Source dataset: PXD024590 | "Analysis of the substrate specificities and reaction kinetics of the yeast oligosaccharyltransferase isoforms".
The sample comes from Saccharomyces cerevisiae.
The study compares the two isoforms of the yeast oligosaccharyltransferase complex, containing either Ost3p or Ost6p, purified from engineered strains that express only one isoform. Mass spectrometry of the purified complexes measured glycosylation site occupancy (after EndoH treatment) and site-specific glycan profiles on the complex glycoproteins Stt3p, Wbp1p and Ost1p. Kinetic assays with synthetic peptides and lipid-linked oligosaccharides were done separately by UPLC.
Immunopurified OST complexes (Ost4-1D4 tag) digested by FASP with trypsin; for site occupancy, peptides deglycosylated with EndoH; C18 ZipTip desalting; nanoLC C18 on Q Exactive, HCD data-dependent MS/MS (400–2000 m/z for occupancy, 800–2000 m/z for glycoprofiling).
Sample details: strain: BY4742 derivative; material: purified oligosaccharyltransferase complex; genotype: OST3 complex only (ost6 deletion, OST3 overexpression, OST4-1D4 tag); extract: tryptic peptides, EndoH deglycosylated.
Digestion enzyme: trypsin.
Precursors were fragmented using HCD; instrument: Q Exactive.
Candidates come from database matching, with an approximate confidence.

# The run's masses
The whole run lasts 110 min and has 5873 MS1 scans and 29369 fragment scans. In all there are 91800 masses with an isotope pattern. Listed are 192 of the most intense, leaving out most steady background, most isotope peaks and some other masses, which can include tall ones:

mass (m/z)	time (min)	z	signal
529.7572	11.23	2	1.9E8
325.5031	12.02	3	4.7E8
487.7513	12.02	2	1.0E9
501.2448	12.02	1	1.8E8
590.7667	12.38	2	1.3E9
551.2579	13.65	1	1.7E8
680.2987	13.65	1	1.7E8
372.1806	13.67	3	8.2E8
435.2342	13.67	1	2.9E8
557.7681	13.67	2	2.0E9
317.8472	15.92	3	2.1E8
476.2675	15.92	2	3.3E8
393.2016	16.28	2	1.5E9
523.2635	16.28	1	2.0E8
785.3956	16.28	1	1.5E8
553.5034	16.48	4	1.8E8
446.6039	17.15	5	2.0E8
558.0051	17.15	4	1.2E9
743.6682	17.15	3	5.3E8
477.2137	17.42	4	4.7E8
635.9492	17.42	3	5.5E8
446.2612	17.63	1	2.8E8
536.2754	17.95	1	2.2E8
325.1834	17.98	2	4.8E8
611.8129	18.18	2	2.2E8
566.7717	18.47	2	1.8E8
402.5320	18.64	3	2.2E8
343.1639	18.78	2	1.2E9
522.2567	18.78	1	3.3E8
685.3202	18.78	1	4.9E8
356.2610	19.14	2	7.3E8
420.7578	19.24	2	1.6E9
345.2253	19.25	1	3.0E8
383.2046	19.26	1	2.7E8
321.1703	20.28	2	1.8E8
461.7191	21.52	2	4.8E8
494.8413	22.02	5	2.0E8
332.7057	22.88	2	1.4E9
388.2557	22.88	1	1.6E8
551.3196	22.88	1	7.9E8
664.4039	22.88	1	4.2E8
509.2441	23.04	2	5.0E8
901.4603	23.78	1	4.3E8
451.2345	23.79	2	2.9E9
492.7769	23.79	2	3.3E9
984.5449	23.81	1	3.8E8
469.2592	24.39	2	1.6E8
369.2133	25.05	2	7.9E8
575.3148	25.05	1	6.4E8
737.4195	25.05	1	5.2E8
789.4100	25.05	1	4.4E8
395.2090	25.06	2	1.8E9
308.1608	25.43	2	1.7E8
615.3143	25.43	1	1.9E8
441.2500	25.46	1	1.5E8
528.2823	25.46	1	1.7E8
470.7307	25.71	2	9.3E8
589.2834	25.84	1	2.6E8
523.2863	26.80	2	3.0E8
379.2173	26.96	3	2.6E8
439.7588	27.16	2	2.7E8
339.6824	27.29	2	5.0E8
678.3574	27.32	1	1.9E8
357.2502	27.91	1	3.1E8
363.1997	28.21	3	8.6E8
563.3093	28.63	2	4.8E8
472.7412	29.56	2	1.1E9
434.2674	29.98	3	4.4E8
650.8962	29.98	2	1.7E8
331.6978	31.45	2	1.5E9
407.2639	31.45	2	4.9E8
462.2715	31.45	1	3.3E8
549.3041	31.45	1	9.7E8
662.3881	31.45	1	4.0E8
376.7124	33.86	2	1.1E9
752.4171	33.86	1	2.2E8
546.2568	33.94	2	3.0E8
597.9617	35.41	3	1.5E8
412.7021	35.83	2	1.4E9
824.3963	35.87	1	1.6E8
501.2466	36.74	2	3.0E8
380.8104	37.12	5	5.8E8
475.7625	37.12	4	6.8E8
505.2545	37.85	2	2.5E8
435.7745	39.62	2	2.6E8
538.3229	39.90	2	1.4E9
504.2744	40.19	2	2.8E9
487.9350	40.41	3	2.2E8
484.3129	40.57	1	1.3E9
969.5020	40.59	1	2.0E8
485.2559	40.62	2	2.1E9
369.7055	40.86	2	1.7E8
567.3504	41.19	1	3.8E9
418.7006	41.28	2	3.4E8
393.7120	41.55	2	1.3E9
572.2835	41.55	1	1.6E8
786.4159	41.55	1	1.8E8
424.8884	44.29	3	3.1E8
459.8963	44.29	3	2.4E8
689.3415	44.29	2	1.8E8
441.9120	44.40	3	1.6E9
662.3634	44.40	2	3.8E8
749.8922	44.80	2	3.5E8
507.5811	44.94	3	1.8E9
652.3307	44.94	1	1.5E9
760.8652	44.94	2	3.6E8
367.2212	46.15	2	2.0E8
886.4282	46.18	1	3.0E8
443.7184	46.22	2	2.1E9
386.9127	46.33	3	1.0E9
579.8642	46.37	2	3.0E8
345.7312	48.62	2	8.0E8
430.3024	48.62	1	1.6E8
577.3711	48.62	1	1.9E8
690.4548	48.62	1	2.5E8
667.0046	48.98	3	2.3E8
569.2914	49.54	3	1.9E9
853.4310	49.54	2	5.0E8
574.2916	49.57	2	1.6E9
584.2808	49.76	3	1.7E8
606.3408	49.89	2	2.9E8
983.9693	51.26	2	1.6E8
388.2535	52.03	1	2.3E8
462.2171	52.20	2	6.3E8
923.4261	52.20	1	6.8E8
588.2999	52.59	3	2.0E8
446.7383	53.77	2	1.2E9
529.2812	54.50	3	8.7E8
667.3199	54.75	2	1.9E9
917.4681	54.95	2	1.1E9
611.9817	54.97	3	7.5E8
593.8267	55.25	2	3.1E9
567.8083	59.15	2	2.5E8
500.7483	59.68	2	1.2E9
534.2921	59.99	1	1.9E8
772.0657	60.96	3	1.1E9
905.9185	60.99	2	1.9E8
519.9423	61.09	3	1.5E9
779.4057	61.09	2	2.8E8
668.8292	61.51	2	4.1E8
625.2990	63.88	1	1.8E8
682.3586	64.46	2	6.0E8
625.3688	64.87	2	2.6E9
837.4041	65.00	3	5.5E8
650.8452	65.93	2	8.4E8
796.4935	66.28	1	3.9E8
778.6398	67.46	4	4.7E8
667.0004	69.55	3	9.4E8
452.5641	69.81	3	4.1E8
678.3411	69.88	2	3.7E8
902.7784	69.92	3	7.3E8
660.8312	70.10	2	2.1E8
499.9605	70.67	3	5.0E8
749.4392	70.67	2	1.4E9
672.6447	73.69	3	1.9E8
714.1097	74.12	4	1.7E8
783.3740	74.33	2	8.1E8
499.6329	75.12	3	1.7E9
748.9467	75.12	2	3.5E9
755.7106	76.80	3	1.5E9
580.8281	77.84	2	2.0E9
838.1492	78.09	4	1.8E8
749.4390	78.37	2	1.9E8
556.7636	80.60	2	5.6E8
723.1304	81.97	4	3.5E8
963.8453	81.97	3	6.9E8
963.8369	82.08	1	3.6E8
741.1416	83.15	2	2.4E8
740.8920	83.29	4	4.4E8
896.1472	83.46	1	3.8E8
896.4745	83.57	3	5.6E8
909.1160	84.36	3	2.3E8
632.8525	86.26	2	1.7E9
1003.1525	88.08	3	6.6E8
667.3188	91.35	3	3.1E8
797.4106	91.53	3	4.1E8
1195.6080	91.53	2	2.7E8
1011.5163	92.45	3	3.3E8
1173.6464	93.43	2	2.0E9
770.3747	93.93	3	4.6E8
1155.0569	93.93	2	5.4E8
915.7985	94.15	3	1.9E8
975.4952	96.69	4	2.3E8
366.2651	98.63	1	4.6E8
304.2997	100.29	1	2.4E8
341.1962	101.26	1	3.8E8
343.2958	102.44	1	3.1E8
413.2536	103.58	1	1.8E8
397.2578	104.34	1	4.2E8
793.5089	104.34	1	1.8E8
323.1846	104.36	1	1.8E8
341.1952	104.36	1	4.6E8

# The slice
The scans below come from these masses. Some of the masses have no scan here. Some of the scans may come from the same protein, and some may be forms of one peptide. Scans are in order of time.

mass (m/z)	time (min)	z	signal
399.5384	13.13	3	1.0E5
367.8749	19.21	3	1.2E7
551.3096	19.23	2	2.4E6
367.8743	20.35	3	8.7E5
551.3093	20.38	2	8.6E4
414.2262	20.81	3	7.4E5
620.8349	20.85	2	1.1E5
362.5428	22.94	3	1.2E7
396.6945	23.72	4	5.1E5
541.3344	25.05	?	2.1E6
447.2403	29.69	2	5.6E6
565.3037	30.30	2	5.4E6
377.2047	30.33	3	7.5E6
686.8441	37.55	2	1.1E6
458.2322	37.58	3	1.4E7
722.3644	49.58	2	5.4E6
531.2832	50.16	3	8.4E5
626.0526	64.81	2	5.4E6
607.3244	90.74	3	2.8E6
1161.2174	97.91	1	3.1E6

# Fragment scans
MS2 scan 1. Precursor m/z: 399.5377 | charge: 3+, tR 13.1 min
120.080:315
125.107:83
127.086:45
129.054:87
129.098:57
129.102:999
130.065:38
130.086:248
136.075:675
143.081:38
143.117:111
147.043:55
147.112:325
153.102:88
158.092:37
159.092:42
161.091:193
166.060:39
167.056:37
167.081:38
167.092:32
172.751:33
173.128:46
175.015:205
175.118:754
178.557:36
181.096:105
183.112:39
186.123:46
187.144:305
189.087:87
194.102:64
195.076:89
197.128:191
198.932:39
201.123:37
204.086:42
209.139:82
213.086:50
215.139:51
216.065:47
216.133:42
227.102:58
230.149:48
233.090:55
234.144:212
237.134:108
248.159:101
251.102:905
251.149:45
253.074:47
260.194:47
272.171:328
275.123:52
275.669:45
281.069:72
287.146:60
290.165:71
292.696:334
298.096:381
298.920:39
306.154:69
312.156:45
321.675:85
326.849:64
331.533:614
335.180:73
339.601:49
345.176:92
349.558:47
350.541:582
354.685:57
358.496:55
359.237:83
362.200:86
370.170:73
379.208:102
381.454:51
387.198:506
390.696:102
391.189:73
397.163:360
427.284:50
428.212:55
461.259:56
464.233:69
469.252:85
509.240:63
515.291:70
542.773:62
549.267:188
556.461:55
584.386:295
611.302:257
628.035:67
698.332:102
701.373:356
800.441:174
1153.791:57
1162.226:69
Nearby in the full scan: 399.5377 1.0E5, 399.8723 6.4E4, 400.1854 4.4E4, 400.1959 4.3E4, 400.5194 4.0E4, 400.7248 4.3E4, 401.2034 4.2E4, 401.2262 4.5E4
Proposed peptide: VC(+57.02)HVWKPDR
How sure: confident
Close rivals: none
Source protein: Palmitoyltransferase PFA3 (PFA3, P42836)
Identified fragments:
- y1, 175.118
- y3, 387.198
- y3 2+, 194.102
- y4, 515.291
- y5, 701.373
- y6, 800.441
- y7 2+, 469.252
- y8 2+, 549.267
- b3, 397.163
- y1-NH3, 158.092
- y3-NH3, 370.170
- imm. W, 159.092

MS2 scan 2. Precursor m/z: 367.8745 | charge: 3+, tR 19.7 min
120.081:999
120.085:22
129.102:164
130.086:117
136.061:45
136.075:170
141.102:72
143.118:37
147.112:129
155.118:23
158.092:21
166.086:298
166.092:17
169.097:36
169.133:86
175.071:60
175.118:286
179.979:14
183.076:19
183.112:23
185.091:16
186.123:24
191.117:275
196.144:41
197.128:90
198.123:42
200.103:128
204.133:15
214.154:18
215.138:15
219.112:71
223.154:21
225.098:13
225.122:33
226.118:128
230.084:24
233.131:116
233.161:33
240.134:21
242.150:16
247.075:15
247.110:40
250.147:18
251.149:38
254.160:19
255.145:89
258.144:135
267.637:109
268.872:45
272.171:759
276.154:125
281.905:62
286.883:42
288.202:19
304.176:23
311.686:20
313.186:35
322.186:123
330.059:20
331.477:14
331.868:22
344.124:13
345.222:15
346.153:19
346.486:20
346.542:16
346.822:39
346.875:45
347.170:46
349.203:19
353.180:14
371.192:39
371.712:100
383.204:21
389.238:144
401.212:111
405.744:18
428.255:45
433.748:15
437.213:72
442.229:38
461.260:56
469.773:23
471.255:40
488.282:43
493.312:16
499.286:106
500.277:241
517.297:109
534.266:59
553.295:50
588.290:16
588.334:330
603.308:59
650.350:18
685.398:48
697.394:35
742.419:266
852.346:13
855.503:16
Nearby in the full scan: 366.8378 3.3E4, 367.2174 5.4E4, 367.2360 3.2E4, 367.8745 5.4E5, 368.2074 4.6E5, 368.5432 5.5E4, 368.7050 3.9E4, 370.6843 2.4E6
Proposed peptide: VM(+15.99)IGK(+57.02)VEPR
How sure: probable
Close rivals: none
Source protein: Dolichyl-diphosphooligosaccharide--protein glycosyltransferase subunit SWP1 (SWP1, Q02795)
Identified fragments:
- y1, 175.118
- y2, 272.171
- y3, 401.212
- y4, 500.277
- y5, 685.398
- y6, 742.419
- y6 2+, 371.712
- y7, 855.503
- y7 2+, 428.255
- b2, 247.110
- y1-NH3, 158.092
- y2-H2O, 254.160
- y2-NH3, 255.145
- y3-H2O, 383.204
- b2-CH4SO, 183.112
- a2, 219.112
- prec-CH4SO 3+, 346.542
- GK(+57.02)VE internal, 471.255

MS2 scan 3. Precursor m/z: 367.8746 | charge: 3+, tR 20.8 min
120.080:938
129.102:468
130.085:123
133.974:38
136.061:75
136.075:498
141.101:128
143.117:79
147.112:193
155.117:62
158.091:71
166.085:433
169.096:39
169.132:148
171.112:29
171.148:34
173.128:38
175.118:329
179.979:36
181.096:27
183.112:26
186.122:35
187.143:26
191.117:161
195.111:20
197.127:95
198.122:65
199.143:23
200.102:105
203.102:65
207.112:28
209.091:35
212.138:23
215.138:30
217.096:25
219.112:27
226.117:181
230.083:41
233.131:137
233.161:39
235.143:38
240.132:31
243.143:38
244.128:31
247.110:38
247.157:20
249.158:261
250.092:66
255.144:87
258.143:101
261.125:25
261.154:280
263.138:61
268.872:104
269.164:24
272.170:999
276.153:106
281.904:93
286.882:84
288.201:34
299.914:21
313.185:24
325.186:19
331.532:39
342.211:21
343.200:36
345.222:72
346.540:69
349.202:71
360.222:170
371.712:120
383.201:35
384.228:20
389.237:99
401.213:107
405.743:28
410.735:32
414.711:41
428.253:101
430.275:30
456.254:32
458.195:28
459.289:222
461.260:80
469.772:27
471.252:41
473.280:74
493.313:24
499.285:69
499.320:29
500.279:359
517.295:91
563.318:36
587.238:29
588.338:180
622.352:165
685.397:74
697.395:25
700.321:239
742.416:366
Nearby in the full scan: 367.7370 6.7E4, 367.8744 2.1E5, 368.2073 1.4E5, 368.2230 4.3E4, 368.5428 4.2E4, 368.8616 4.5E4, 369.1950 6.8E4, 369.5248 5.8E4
The same precursor as scan 2. Recurring here: that scan's y1, y2, y3, y4, y5, y6, y6 2+ and y7 2+.
Proposed peptide: VM(+15.99)IGK(+57.02)VEPR
How sure: probable
Close rivals: none
Source protein: Dolichyl-diphosphooligosaccharide--protein glycosyltransferase subunit SWP1 (SWP1, Q02795)
Identified fragments:
- y1, 175.118
- y2, 272.170
- y3, 401.213
- y4, 500.279
- y5, 685.397
- y5 2+, 343.200
- y6, 742.416
- y6 2+, 371.712
- y7 2+, 428.253
- b2, 247.110
- y1-NH3, 158.091
- y2-NH3, 255.144
- y3-H2O, 383.201
- b2-CH4SO, 183.112
- a2, 219.112
- prec-CH4SO 3+, 346.540
- GK(+57.02)V internal, 342.211
- GK(+57.02)VE internal, 471.252

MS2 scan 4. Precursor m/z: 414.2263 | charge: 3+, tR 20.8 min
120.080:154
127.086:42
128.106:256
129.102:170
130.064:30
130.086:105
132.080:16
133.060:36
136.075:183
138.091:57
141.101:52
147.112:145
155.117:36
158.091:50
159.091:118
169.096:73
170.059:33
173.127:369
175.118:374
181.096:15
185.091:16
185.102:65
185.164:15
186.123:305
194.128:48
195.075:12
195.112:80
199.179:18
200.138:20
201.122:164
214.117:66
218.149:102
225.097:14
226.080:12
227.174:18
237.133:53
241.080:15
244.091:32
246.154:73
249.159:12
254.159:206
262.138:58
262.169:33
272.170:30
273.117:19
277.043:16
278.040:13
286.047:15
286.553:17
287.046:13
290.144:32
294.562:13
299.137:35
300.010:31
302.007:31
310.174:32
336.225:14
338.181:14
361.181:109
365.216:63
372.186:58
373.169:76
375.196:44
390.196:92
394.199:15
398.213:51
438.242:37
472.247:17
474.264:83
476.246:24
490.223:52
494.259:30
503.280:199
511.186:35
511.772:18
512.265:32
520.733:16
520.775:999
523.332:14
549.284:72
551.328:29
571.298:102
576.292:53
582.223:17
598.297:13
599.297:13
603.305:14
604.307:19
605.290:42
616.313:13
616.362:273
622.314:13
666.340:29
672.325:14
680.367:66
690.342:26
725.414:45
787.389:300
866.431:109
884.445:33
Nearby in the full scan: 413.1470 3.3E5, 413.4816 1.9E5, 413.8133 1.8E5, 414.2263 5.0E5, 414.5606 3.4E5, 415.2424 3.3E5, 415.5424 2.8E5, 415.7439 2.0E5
Proposed peptide: VTPRPSLEADR
How sure: confident
Close rivals: none
Source protein: Palmitoyltransferase PFA3 (PFA3, P42836)
Identified fragments:
- y1, 175.118
- y2, 290.144
- y3, 361.181
- y3 2+, 181.096
- y4, 490.223
- y5, 603.305
- y6, 690.342
- y7, 787.389
- y7 2+, 394.199
- y8 2+, 472.247
- y9 2+, 520.775
- y10 2+, 571.298
- b2, 201.122
- b5, 551.328
- y1-NH3, 158.091
- y2-NH3, 273.117
- y6-H2O, 672.325
- y9-H2O 2+, 511.772
- y9-NH3 2+, 512.265
- a2, 173.127
- a5, 523.332
- PRPS internal, 438.242
- PRPSLE internal, 680.367

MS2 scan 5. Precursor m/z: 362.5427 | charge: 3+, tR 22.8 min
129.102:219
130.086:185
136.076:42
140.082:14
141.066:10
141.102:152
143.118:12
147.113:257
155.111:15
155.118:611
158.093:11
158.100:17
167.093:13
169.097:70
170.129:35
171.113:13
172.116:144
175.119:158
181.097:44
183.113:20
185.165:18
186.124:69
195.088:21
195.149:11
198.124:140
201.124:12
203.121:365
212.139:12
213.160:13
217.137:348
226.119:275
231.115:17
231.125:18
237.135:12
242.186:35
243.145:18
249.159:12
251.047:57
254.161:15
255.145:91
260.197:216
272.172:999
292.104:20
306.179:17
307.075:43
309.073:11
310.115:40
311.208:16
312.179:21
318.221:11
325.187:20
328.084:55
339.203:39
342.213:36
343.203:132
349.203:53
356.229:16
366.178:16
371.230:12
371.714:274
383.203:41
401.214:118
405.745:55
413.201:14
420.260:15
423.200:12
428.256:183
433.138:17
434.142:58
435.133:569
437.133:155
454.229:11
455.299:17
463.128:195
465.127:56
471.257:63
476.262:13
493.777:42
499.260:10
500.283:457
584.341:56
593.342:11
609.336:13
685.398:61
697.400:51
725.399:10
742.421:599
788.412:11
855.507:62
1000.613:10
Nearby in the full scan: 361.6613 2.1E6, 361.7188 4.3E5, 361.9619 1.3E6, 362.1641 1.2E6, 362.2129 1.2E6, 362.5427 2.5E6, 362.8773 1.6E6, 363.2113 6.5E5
Against scan 2, the neutral mass is about 16.00 Da lighter. Recurring here: scan 2's y1, y2, y4, y6, y6 2+, y7 and y7 2+. Shifted by that mass: that scan's b2 to 231.115.
Proposed peptide: VMIGK(+57.02)VEPR
How sure: likely
Close rivals: none
Source protein: Dolichyl-diphosphooligosaccharide--protein glycosyltransferase subunit SWP1 (SWP1, Q02795), if the peptide is right
Identified fragments:
- y1, 175.119
- y2, 272.172
- y4, 500.283
- y6, 742.421
- y6 2+, 371.714
- y7, 855.507
- y7 2+, 428.256
- y8 2+, 493.777
- b2, 231.115
- b6 2+, 343.203
- y1-NH3, 158.093
- y2-H2O, 254.161
- y2-NH3, 255.145
- y3-H2O, 383.203
- y6-NH3, 725.399
- a2, 203.121
- IG-CO internal, 143.118
- IG internal, 171.113
- GK(+57.02) internal, 243.145
- GK(+57.02)V internal, 342.213
- IGK(+57.02) internal, 356.229
- IGK(+57.02)V internal, 455.299
- GK(+57.02)VE internal, 471.257

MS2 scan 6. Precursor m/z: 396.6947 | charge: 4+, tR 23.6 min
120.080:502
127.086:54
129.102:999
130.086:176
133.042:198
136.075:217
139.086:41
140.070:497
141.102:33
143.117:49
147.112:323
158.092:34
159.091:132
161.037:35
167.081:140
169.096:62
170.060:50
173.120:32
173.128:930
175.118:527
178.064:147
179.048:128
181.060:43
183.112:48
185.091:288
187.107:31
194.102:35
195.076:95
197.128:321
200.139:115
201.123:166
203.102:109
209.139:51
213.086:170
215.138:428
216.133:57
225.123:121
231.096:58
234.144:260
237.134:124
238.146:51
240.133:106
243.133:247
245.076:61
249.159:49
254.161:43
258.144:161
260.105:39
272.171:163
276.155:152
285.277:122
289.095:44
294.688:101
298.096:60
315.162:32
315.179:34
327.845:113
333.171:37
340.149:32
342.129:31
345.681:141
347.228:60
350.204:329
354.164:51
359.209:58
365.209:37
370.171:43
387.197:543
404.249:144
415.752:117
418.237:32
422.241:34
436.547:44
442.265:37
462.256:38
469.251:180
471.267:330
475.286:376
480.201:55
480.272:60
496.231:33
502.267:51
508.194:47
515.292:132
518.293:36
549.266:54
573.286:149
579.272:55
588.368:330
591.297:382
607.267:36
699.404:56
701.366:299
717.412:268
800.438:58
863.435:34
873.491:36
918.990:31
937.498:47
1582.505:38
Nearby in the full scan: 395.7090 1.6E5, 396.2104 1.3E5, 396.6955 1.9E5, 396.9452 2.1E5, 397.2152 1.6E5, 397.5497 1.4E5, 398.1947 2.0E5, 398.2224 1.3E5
Against scan 1, the neutral mass is about 387.16 Da heavier. Recurring here: scan 1's y1, y3, y3 2+, y4, y5, y6, y7 2+ and y8 2+.
Proposed peptide: VC(+57.02)QVC(+57.02)HVWKPDR
How sure: probable
Close rivals: none
Source protein: Palmitoyltransferase PFA3 (PFA3, P42836)
Identified fragments:
- y1, 175.118
- y3, 387.197
- y3 2+, 194.102
- y4, 515.292
- y5, 701.366
- y6, 800.438
- y7, 937.498
- y7 2+, 469.251
- y8 2+, 549.266
- b2, 260.105
- y1-NH3, 158.092
- y3-NH3, 370.171
- imm. C(cam), 133.042
- imm. W, 159.091

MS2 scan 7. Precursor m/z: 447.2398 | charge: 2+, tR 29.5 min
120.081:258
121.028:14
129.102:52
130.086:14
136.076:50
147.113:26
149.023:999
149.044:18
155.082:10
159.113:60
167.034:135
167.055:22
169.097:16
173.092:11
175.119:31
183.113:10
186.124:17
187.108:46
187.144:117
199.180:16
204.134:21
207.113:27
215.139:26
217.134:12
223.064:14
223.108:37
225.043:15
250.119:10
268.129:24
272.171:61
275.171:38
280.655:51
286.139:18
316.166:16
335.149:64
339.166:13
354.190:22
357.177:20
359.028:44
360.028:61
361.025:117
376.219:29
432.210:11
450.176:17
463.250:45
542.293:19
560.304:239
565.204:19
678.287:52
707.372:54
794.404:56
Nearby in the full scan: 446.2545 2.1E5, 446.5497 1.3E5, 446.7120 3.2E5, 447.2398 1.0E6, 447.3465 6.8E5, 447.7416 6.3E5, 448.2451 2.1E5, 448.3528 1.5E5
Proposed peptide: VSFPSTAGK
How sure: confident
Close rivals: none
Source protein: Dolichyl-diphosphooligosaccharide--protein glycosyltransferase subunit SWP1 (SWP1, Q02795)
Identified fragments:
- y1, 147.113
- y2, 204.134
- y3, 275.171
- y4, 376.219
- y5, 463.250
- y6, 560.304
- y6 2+, 280.655
- y7, 707.372
- y7 2+, 354.190
- y8, 794.404
- b2, 187.108
- y1-H2O, 129.102
- y1-NH3, 130.086
- y2-H2O, 186.124
- y6-H2O, 542.293
- b2-H2O, 169.097
- b3-H2O, 316.166
- a2, 159.113
- PST-H2O internal, 268.129
- PST internal, 286.139
- PSTA internal, 357.177
- imm. F, 120.081

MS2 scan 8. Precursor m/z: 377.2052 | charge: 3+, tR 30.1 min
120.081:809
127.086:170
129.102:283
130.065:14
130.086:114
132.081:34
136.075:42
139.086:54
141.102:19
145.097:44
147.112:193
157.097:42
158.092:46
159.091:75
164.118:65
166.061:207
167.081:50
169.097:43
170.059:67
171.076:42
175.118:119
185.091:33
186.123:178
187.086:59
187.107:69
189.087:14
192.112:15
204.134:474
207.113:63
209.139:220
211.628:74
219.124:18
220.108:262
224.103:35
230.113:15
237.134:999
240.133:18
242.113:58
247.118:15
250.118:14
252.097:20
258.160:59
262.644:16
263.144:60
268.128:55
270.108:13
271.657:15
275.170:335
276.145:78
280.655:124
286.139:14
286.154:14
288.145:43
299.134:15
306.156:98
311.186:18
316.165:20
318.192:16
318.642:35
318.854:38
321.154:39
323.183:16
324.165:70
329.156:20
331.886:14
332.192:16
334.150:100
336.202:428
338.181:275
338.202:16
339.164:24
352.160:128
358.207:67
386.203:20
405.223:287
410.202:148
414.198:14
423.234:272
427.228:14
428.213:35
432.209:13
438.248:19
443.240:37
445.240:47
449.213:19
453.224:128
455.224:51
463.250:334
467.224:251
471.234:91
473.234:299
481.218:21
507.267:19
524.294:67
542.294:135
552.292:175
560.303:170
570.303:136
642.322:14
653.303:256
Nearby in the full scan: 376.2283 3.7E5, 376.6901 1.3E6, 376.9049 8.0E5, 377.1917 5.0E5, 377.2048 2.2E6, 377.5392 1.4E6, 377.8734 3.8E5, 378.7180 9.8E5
Compared with scan 7, the neutral mass is about 236.13 Da heavier. Shared peaks include that scan's y1, y2, y3, y5, y6 and y6 2+. Shifted by that mass: scan 7's b2 to 423.234 (b4 here).
Proposed peptide: VHVSFPSTAGK
How sure: confident
Close rivals: none
Source protein: Dolichyl-diphosphooligosaccharide--protein glycosyltransferase subunit SWP1 (SWP1, Q02795)
Identified fragments:
- y1, 147.112
- y2, 204.134
- y3, 275.170
- y5, 463.250
- y6, 560.303
- y6 2+, 280.655
- b2, 237.134
- b3, 336.202
- b4, 423.234
- b5, 570.303
- y1-H2O, 129.102
- y1-NH3, 130.086
- y2-H2O, 186.123
- y2-NH3, 187.107
- y4-H2O, 358.207
- y5-H2O, 445.240
- y6-H2O, 542.294
- b2-H2O, 219.124
- b3-H2O, 318.192
- b4-H2O, 405.223
- b5-H2O, 552.292
- a2, 209.139
- PS-CO internal, 157.097
- PS-H2O internal, 167.081
- ST-H2O internal, 171.076
- PS internal, 185.091
- ST internal, 189.087
- TAG internal, 230.113
- PST-H2O internal, 268.128
- PST internal, 286.139
- HVS-H2O internal, 306.156
- HVS internal, 324.165
- PSTAG internal, 414.198
- HVSF internal, 471.234
- imm. F, 120.081

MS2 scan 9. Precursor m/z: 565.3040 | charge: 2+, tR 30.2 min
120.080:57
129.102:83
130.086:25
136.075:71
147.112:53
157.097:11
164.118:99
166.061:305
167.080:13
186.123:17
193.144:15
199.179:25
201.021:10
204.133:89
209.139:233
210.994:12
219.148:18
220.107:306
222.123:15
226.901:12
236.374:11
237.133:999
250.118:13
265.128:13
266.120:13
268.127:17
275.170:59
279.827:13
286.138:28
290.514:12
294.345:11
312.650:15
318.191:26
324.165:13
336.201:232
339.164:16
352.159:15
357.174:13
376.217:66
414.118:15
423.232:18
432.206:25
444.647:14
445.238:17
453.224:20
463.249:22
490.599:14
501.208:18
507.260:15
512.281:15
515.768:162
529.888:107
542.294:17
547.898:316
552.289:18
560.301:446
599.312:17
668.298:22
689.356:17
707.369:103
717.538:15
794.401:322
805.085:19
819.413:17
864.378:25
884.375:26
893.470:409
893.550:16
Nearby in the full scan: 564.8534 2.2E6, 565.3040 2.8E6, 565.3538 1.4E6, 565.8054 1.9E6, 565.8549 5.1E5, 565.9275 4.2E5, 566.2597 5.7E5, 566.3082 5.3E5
Same neutral mass as scan 8, in a different charge state and at about the same time. Shared peaks include that scan's b2, b3, b4, y1, y2, y3, y5 and y6.
Proposed peptide: VHVSFPSTAGK
How sure: confident
Close rivals: none
Source protein: Dolichyl-diphosphooligosaccharide--protein glycosyltransferase subunit SWP1 (SWP1, Q02795)
Identified fragments:
- y1, 147.112
- y2, 204.133
- y3, 275.170
- y4, 376.217
- y5, 463.249
- y6, 560.301
- y7, 707.369
- y8, 794.401
- y9, 893.470
- y10 2+, 515.768
- b2, 237.133
- b3, 336.201
- b4, 423.232
- y1-H2O, 129.102
- y1-NH3, 130.086
- y2-H2O, 186.123
- y5-H2O, 445.238
- y6-H2O, 542.294
- y7-H2O, 689.356
- b3-H2O, 318.191
- b5-H2O, 552.289
- a2, 209.139
- PST-H2O internal, 268.127
- PST internal, 286.138
- HVS internal, 324.165
- PSTA internal, 357.174
- imm. F, 120.080

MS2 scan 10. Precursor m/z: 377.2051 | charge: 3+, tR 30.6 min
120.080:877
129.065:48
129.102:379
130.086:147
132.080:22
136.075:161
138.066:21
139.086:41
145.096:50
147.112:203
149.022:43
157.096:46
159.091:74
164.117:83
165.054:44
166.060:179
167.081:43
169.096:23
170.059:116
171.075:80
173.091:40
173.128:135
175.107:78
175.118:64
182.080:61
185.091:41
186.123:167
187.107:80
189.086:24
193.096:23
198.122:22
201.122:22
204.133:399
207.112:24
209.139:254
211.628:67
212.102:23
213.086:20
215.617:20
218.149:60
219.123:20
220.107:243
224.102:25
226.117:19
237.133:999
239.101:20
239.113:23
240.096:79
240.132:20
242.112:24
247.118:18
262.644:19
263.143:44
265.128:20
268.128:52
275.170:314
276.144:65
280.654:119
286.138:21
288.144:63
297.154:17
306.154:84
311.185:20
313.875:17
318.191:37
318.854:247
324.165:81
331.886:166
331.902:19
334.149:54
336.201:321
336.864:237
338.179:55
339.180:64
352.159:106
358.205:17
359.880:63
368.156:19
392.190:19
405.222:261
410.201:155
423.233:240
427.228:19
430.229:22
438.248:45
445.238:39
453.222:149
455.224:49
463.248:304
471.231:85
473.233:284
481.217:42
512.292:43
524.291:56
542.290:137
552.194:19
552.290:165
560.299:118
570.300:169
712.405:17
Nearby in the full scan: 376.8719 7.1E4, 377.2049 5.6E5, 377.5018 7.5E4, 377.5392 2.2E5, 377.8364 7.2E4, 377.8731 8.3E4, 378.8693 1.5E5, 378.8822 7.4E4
Same neutral mass as scan 9, in a different charge state and at about the same time. The peaks in common include scan 9's b2, b3, b4, y1, y2, y3, y5 and y6.
Proposed peptide: VHVSFPSTAGK
How sure: confident
Close rivals: none
Source protein: Dolichyl-diphosphooligosaccharide--protein glycosyltransferase subunit SWP1 (SWP1, Q02795)
Identified fragments:
- y1, 147.112
- y2, 204.133
- y3, 275.170
- y5, 463.248
- y6, 560.299
- y6 2+, 280.654
- b2, 237.133
- b3, 336.201
- b4, 423.233
- b5, 570.300
- y1-H2O, 129.102
- y1-NH3, 130.086
- y2-H2O, 186.123
- y2-NH3, 187.107
- y4-H2O, 358.205
- y5-H2O, 445.238
- y6-H2O, 542.290
- b2-H2O, 219.123
- b3-H2O, 318.191
- b4-H2O, 405.222
- b5-H2O, 552.290
- a2, 209.139
- AG internal, 129.065
- TA-CO internal, 145.096
- PS-CO internal, 157.096
- PS-H2O internal, 167.081
- ST-H2O internal, 171.075
- TA internal, 173.091
- PS internal, 185.091
- ST internal, 189.086
- PST-H2O internal, 268.128
- PST internal, 286.138
- HVS-H2O internal, 306.154
- HVS internal, 324.165
- HVSF internal, 471.231
- imm. F, 120.080

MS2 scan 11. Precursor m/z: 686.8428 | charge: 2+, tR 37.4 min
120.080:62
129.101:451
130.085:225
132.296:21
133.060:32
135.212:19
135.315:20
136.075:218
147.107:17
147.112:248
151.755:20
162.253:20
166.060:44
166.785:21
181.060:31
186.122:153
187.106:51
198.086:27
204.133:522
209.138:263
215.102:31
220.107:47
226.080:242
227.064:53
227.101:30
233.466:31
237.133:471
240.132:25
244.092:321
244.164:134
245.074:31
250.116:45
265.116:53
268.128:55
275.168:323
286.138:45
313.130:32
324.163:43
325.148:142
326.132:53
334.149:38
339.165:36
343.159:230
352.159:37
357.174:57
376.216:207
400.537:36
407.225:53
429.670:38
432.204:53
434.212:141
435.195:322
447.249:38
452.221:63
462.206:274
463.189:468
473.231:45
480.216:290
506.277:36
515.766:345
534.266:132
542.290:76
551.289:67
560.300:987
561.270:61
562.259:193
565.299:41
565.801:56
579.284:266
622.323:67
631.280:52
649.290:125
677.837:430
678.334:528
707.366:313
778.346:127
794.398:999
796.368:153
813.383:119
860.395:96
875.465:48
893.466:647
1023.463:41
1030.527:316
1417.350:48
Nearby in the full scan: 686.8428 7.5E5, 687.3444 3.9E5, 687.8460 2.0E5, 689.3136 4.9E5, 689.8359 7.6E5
Against scan 8, this peptide measures about 243.08 Da heavier. Shared peaks include scan 8's y1, y2, y3 and y6. Shifted by that mass: scan 8's b2 to 480.216 (b4 here), b3 to 579.284 (b5 here), b5 to 813.383 (b7 here).
Proposed peptide: QDVHVSFPSTAGK
How sure: probable
Close rivals: none
Source protein: Dolichyl-diphosphooligosaccharide--protein glycosyltransferase subunit SWP1 (SWP1, Q02795)
Identified fragments:
- y1, 147.112
- y2, 204.133
- y3, 275.168
- y4, 376.216
- y6, 560.300
- y7, 707.366
- y8, 794.398
- y9, 893.466
- y10, 1030.527
- y10 2+, 515.766
- y11 2+, 565.299
- b2, 244.092
- b3, 343.159
- b4, 480.216
- b5, 579.284
- b7, 813.383
- y1-H2O, 129.101
- y1-NH3, 130.085
- y2-H2O, 186.122
- y2-NH3, 187.106
- y6-H2O, 542.290
- b2-H2O, 226.080
- b2-NH3, 227.064
- b3-H2O, 325.148
- b3-NH3, 326.132
- b4-H2O, 462.206
- b4-NH3, 463.189
- b5-H2O, 561.270
- b5-NH3, 562.259
- b6-NH3, 649.290
- a4, 452.221
- a5, 551.289
- prec-H2O 2+, 677.837
- prec-NH3 2+, 678.334
- VH-CO internal, 209.138
- DV internal, 215.102
- VH internal, 237.133
- PST-H2O internal, 268.128
- PST internal, 286.138
- HVS internal, 324.163
- DVH internal, 352.159
- PSTA internal, 357.174
- imm. F, 120.080
- y11 2+ isotope, 565.801

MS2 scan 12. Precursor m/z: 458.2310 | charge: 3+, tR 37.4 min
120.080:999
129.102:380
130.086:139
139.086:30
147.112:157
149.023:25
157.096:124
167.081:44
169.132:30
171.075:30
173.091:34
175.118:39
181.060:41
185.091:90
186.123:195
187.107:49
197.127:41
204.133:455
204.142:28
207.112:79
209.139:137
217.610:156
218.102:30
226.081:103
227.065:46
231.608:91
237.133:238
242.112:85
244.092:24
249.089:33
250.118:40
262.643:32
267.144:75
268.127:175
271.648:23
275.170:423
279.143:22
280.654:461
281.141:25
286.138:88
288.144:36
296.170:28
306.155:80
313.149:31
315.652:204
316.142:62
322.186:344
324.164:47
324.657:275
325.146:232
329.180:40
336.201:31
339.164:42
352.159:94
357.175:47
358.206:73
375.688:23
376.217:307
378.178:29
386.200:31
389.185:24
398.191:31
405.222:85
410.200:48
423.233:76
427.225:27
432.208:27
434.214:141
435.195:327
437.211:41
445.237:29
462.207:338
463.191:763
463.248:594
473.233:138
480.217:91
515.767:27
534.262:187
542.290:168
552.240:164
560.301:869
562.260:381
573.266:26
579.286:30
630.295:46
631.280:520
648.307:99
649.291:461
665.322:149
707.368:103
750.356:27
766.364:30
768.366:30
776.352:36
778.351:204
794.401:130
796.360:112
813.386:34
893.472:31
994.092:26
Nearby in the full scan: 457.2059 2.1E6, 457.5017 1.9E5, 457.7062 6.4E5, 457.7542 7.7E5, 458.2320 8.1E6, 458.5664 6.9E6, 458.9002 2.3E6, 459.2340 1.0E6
The same neutral mass as scan 11, in a different charge state and at about the same time. Shared peaks include scan 11's y2, y3, y4, y6, y7, y8, y9 and y10 2+.
Proposed peptide: QDVHVSFPSTAGK
How sure: probable
Close rivals: none
Source protein: Dolichyl-diphosphooligosaccharide--protein glycosyltransferase subunit SWP1 (SWP1, Q02795)
Identified fragments:
- y1, 147.112
- y2, 204.133
- y3, 275.170
- y4, 376.217
- y5, 463.248
- y6, 560.301
- y6 2+, 280.654
- y7, 707.368
- y8, 794.401
- y9, 893.472
- y10 2+, 515.767
- b2, 244.092
- b4, 480.217
- b5, 579.286
- b7, 813.386
- y1-H2O, 129.102
- y1-NH3, 130.086
- y2-H2O, 186.123
- y2-NH3, 187.107
- y4-H2O, 358.206
- y5-H2O, 445.237
- y6-H2O, 542.290
- y6-H2O 2+, 271.648
- b2-H2O, 226.081
- b2-NH3, 227.065
- b3-H2O, 325.146
- b4-H2O, 462.207
- b4-NH3, 463.191
- b4-H2O 2+, 231.608
- b5-NH3, 562.260
- b5-H2O 2+, 281.141
- b6-H2O, 648.307
- b6-NH3, 649.291
- b6-H2O 2+, 324.657
- b7-NH3, 796.360
- b7-H2O 2+, 398.191
- PS-CO internal, 157.096
- PS-H2O internal, 167.081
- TA internal, 173.091
- PS internal, 185.091
- VH-CO internal, 209.139
- VH internal, 237.133
- PST-H2O internal, 268.127
- PST internal, 286.138
- HVS-H2O internal, 306.155
- HVS internal, 324.164
- VHV internal, 336.201
- DVH internal, 352.159
- PSTA internal, 357.175
- VHVS internal, 423.233
- imm. F, 120.080

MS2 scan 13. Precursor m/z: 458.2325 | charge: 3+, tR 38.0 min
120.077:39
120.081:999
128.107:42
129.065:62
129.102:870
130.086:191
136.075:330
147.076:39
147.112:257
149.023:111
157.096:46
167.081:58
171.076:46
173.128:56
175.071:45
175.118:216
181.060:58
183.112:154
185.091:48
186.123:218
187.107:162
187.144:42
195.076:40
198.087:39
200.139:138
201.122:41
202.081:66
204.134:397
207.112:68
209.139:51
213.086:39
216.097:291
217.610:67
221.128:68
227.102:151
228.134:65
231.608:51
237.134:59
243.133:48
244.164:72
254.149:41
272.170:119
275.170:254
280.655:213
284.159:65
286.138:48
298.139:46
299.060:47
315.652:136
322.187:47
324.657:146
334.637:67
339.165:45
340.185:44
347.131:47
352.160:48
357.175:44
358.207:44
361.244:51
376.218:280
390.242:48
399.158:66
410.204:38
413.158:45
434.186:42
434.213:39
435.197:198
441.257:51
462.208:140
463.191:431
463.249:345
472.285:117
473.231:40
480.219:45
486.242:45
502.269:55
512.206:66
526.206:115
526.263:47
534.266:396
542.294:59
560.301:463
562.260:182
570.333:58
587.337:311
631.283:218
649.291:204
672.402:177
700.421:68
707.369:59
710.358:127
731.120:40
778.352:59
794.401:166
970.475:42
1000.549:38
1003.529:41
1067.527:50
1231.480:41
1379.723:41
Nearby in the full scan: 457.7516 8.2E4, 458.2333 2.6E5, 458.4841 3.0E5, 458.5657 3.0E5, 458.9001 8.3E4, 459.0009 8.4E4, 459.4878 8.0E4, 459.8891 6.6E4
Same precursor as scan 12. Recurring here: scan 12's y2, y3, y4, y5, y6, y6 2+, y7 and y8.
Proposed peptide: QDVHVSFPSTAGK
How sure: confident
Close rivals: none
Source protein: Dolichyl-diphosphooligosaccharide--protein glycosyltransferase subunit SWP1 (SWP1, Q02795)
Identified fragments:
- y1, 147.112
- y2, 204.134
- y3, 275.170
- y4, 376.218
- y5, 463.249
- y6, 560.301
- y6 2+, 280.655
- y7, 707.369
- y8, 794.401
- b4, 480.219
- y1-H2O, 129.102
- y1-NH3, 130.086
- y2-H2O, 186.123
- y2-NH3, 187.107
- y4-H2O, 358.207
- y6-H2O, 542.294
- b4-H2O, 462.208
- b4-NH3, 463.191
- b4-H2O 2+, 231.608
- b5-NH3, 562.260
- b6-NH3, 649.291
- b6-H2O 2+, 324.657
- a2, 216.097
- AG internal, 129.065
- PS-CO internal, 157.096
- PS-H2O internal, 167.081
- PS internal, 185.091
- VH-CO internal, 209.139
- VH internal, 237.134
- PST internal, 286.138
- DVH internal, 352.160
- PSTA internal, 357.175
- imm. F, 120.081

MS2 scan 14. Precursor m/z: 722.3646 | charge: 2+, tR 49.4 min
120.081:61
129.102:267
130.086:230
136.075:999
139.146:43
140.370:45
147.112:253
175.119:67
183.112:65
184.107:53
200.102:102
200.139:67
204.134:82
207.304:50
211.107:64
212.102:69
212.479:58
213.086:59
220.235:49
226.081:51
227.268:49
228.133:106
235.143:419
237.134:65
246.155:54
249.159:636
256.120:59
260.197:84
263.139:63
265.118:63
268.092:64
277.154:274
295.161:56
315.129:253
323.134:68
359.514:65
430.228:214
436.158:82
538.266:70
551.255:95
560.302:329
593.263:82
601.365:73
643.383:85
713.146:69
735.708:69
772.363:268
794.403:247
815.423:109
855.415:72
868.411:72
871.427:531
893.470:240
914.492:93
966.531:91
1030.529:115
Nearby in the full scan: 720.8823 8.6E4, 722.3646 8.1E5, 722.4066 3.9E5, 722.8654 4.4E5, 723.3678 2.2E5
Compared with scan 13, this peptide measures about 71.04 Da heavier. Shared peaks include scan 13's y1, y2, y6 and y8. Moved by the same mass: that scan's b4 to 551.255 (b5 here).
Proposed peptide: AQDVHVSFPSTAGK
How sure: confident
Close rivals: none
Source protein: Dolichyl-diphosphooligosaccharide--protein glycosyltransferase subunit SWP1 (SWP1, Q02795)
Identified fragments:
- y1, 147.112
- y2, 204.134
- y6, 560.302
- y8, 794.403
- y9, 893.470
- y10, 1030.529
- b2, 200.102
- b3, 315.129
- b5, 551.255
- y1-H2O, 129.102
- y1-NH3, 130.086
- imm. F, 120.081

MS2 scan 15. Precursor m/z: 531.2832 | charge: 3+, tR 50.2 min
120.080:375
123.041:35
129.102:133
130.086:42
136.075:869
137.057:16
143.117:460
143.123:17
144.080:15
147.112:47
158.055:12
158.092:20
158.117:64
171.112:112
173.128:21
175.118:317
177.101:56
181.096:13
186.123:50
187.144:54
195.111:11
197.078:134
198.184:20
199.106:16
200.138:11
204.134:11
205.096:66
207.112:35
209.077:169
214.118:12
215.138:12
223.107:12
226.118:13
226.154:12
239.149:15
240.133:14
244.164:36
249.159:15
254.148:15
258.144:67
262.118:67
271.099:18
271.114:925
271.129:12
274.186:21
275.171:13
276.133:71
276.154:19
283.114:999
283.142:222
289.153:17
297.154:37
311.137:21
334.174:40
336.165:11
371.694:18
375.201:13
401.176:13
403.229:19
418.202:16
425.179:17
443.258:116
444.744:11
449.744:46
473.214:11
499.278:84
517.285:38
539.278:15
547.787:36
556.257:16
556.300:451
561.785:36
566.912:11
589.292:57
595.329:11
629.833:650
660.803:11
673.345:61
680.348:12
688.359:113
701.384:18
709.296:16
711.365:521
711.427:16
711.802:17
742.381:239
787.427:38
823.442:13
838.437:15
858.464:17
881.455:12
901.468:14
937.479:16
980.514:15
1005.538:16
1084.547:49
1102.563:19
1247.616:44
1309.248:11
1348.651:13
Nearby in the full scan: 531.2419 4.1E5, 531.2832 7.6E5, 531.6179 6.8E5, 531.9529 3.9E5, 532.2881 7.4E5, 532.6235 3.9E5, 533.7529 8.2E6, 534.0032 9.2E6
Proposed peptide: GLYFNVRPQVQDR
How sure: confident
Close rivals: none
Source protein: Palmitoyltransferase PFA3 (PFA3, P42836)
Identified fragments:
- y1, 175.118
- y3, 418.202
- y6, 742.381
- y6 2+, 371.694
- y7 2+, 449.744
- y8 2+, 499.278
- y9 2+, 556.300
- y10 2+, 629.833
- y11 2+, 711.365
- b2, 171.112
- b3, 334.174
- y1-NH3, 158.092
- y3-NH3, 401.176
- y7-NH3, 881.455
- y8-NH3, 980.514
- y9-NH3 2+, 547.787
- a2, 143.117
- NV-CO internal, 186.123
- NV internal, 214.118
- PQ internal, 226.118
- FN internal, 262.118
- YF-CO internal, 283.142
- YF internal, 311.137
- YFN internal, 425.179
- FNVR internal, 517.285
- imm. F, 120.080
- imm. Y, 136.075

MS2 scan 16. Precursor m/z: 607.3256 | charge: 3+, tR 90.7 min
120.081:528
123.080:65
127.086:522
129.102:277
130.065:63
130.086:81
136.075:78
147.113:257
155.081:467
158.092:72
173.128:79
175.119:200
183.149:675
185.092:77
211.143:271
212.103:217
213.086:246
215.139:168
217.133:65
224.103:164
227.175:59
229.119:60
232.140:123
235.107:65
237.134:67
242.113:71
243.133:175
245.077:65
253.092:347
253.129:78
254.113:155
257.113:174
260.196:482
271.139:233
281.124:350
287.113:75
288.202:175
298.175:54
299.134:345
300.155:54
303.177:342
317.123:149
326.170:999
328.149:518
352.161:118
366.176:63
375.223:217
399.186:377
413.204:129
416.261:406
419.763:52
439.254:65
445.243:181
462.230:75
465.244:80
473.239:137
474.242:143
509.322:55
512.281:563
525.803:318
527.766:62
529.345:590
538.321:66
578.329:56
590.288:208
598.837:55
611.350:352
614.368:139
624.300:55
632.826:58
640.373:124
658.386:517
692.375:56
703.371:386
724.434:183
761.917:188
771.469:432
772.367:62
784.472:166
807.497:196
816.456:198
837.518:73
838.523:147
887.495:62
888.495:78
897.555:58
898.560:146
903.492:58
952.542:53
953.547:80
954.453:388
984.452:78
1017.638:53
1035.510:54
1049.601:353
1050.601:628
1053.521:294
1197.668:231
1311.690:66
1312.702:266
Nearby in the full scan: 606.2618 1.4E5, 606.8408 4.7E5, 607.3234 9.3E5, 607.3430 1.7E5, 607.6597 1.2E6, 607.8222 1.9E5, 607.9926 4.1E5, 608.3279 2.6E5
Proposed peptide: GPGSPLDFPDLLVHDLK
How sure: confident
Close rivals: none
Source protein: Palmitoyltransferase PFA3 (PFA3, P42836)
Identified fragments:
- y1, 147.113
- y2, 260.196
- y3, 375.223
- y4, 512.281
- y5, 611.350
- y6, 724.434
- y7, 837.518
- y8, 952.542
- y9, 1049.601
- y10 2+, 598.837
- y11, 1311.690
- b2, 155.081
- b3, 212.103
- b4, 299.134
- b7, 624.300
- y1-H2O, 129.102
- y1-NH3, 130.086
- b4-H2O, 281.124
- a2, 127.086
- a4, 271.139
- PGS-H2O internal, 224.103
- PGS internal, 242.113
- SPL internal, 298.175
- PLD internal, 326.170
- VHD internal, 352.161
- HDL internal, 366.176
- SPLD internal, 413.204
- PDLL internal, 439.254
- LVHD internal, 465.244
- PLDF internal, 473.239
- PDLLV internal, 538.321
- imm. F, 120.081

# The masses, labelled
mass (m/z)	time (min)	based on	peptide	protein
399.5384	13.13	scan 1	VC(+57.02)HVWKPDR	PFA3
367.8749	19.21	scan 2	VM(+15.99)IGK(+57.02)VEPR	SWP1
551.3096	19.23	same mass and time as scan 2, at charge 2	VM(+15.99)IGK(+57.02)VEPR	SWP1
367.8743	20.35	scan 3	VM(+15.99)IGK(+57.02)VEPR	SWP1
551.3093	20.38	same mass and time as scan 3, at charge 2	VM(+15.99)IGK(+57.02)VEPR	SWP1
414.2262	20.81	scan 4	VTPRPSLEADR	PFA3
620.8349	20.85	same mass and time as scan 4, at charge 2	VTPRPSLEADR	PFA3
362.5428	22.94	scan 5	VMIGK(+57.02)VEPR (uncertain)	SWP1, if the peptide is right
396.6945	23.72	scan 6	VC(+57.02)QVC(+57.02)HVWKPDR	PFA3
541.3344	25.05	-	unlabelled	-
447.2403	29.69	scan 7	VSFPSTAGK	SWP1
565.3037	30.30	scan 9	VHVSFPSTAGK	SWP1
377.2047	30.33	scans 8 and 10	VHVSFPSTAGK	SWP1
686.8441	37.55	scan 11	QDVHVSFPSTAGK	SWP1
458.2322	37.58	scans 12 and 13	QDVHVSFPSTAGK	SWP1
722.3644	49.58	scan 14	AQDVHVSFPSTAGK	SWP1
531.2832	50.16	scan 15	GLYFNVRPQVQDR	PFA3
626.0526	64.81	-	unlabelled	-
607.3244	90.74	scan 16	GPGSPLDFPDLLVHDLK	PFA3
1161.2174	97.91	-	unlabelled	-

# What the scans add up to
- Scans 1, 4, 6, 15 and 16: 5 peptides of Palmitoyltransferase PFA3 (PFA3, P42836). These scans cover residues 61-77, 105-116, 290-302 and 317-327 of its 336 residues.
- Scans 2, 3, 7, 8, 9, 10, 11, 12, 13 and 14: 5 peptides of Dolichyl-diphosphooligosaccharide--protein glycosyltransferase subunit SWP1 (SWP1, Q02795). These scans cover residues 22-35 and 38-46 of its 286 residues. Scan 5 may belong here too.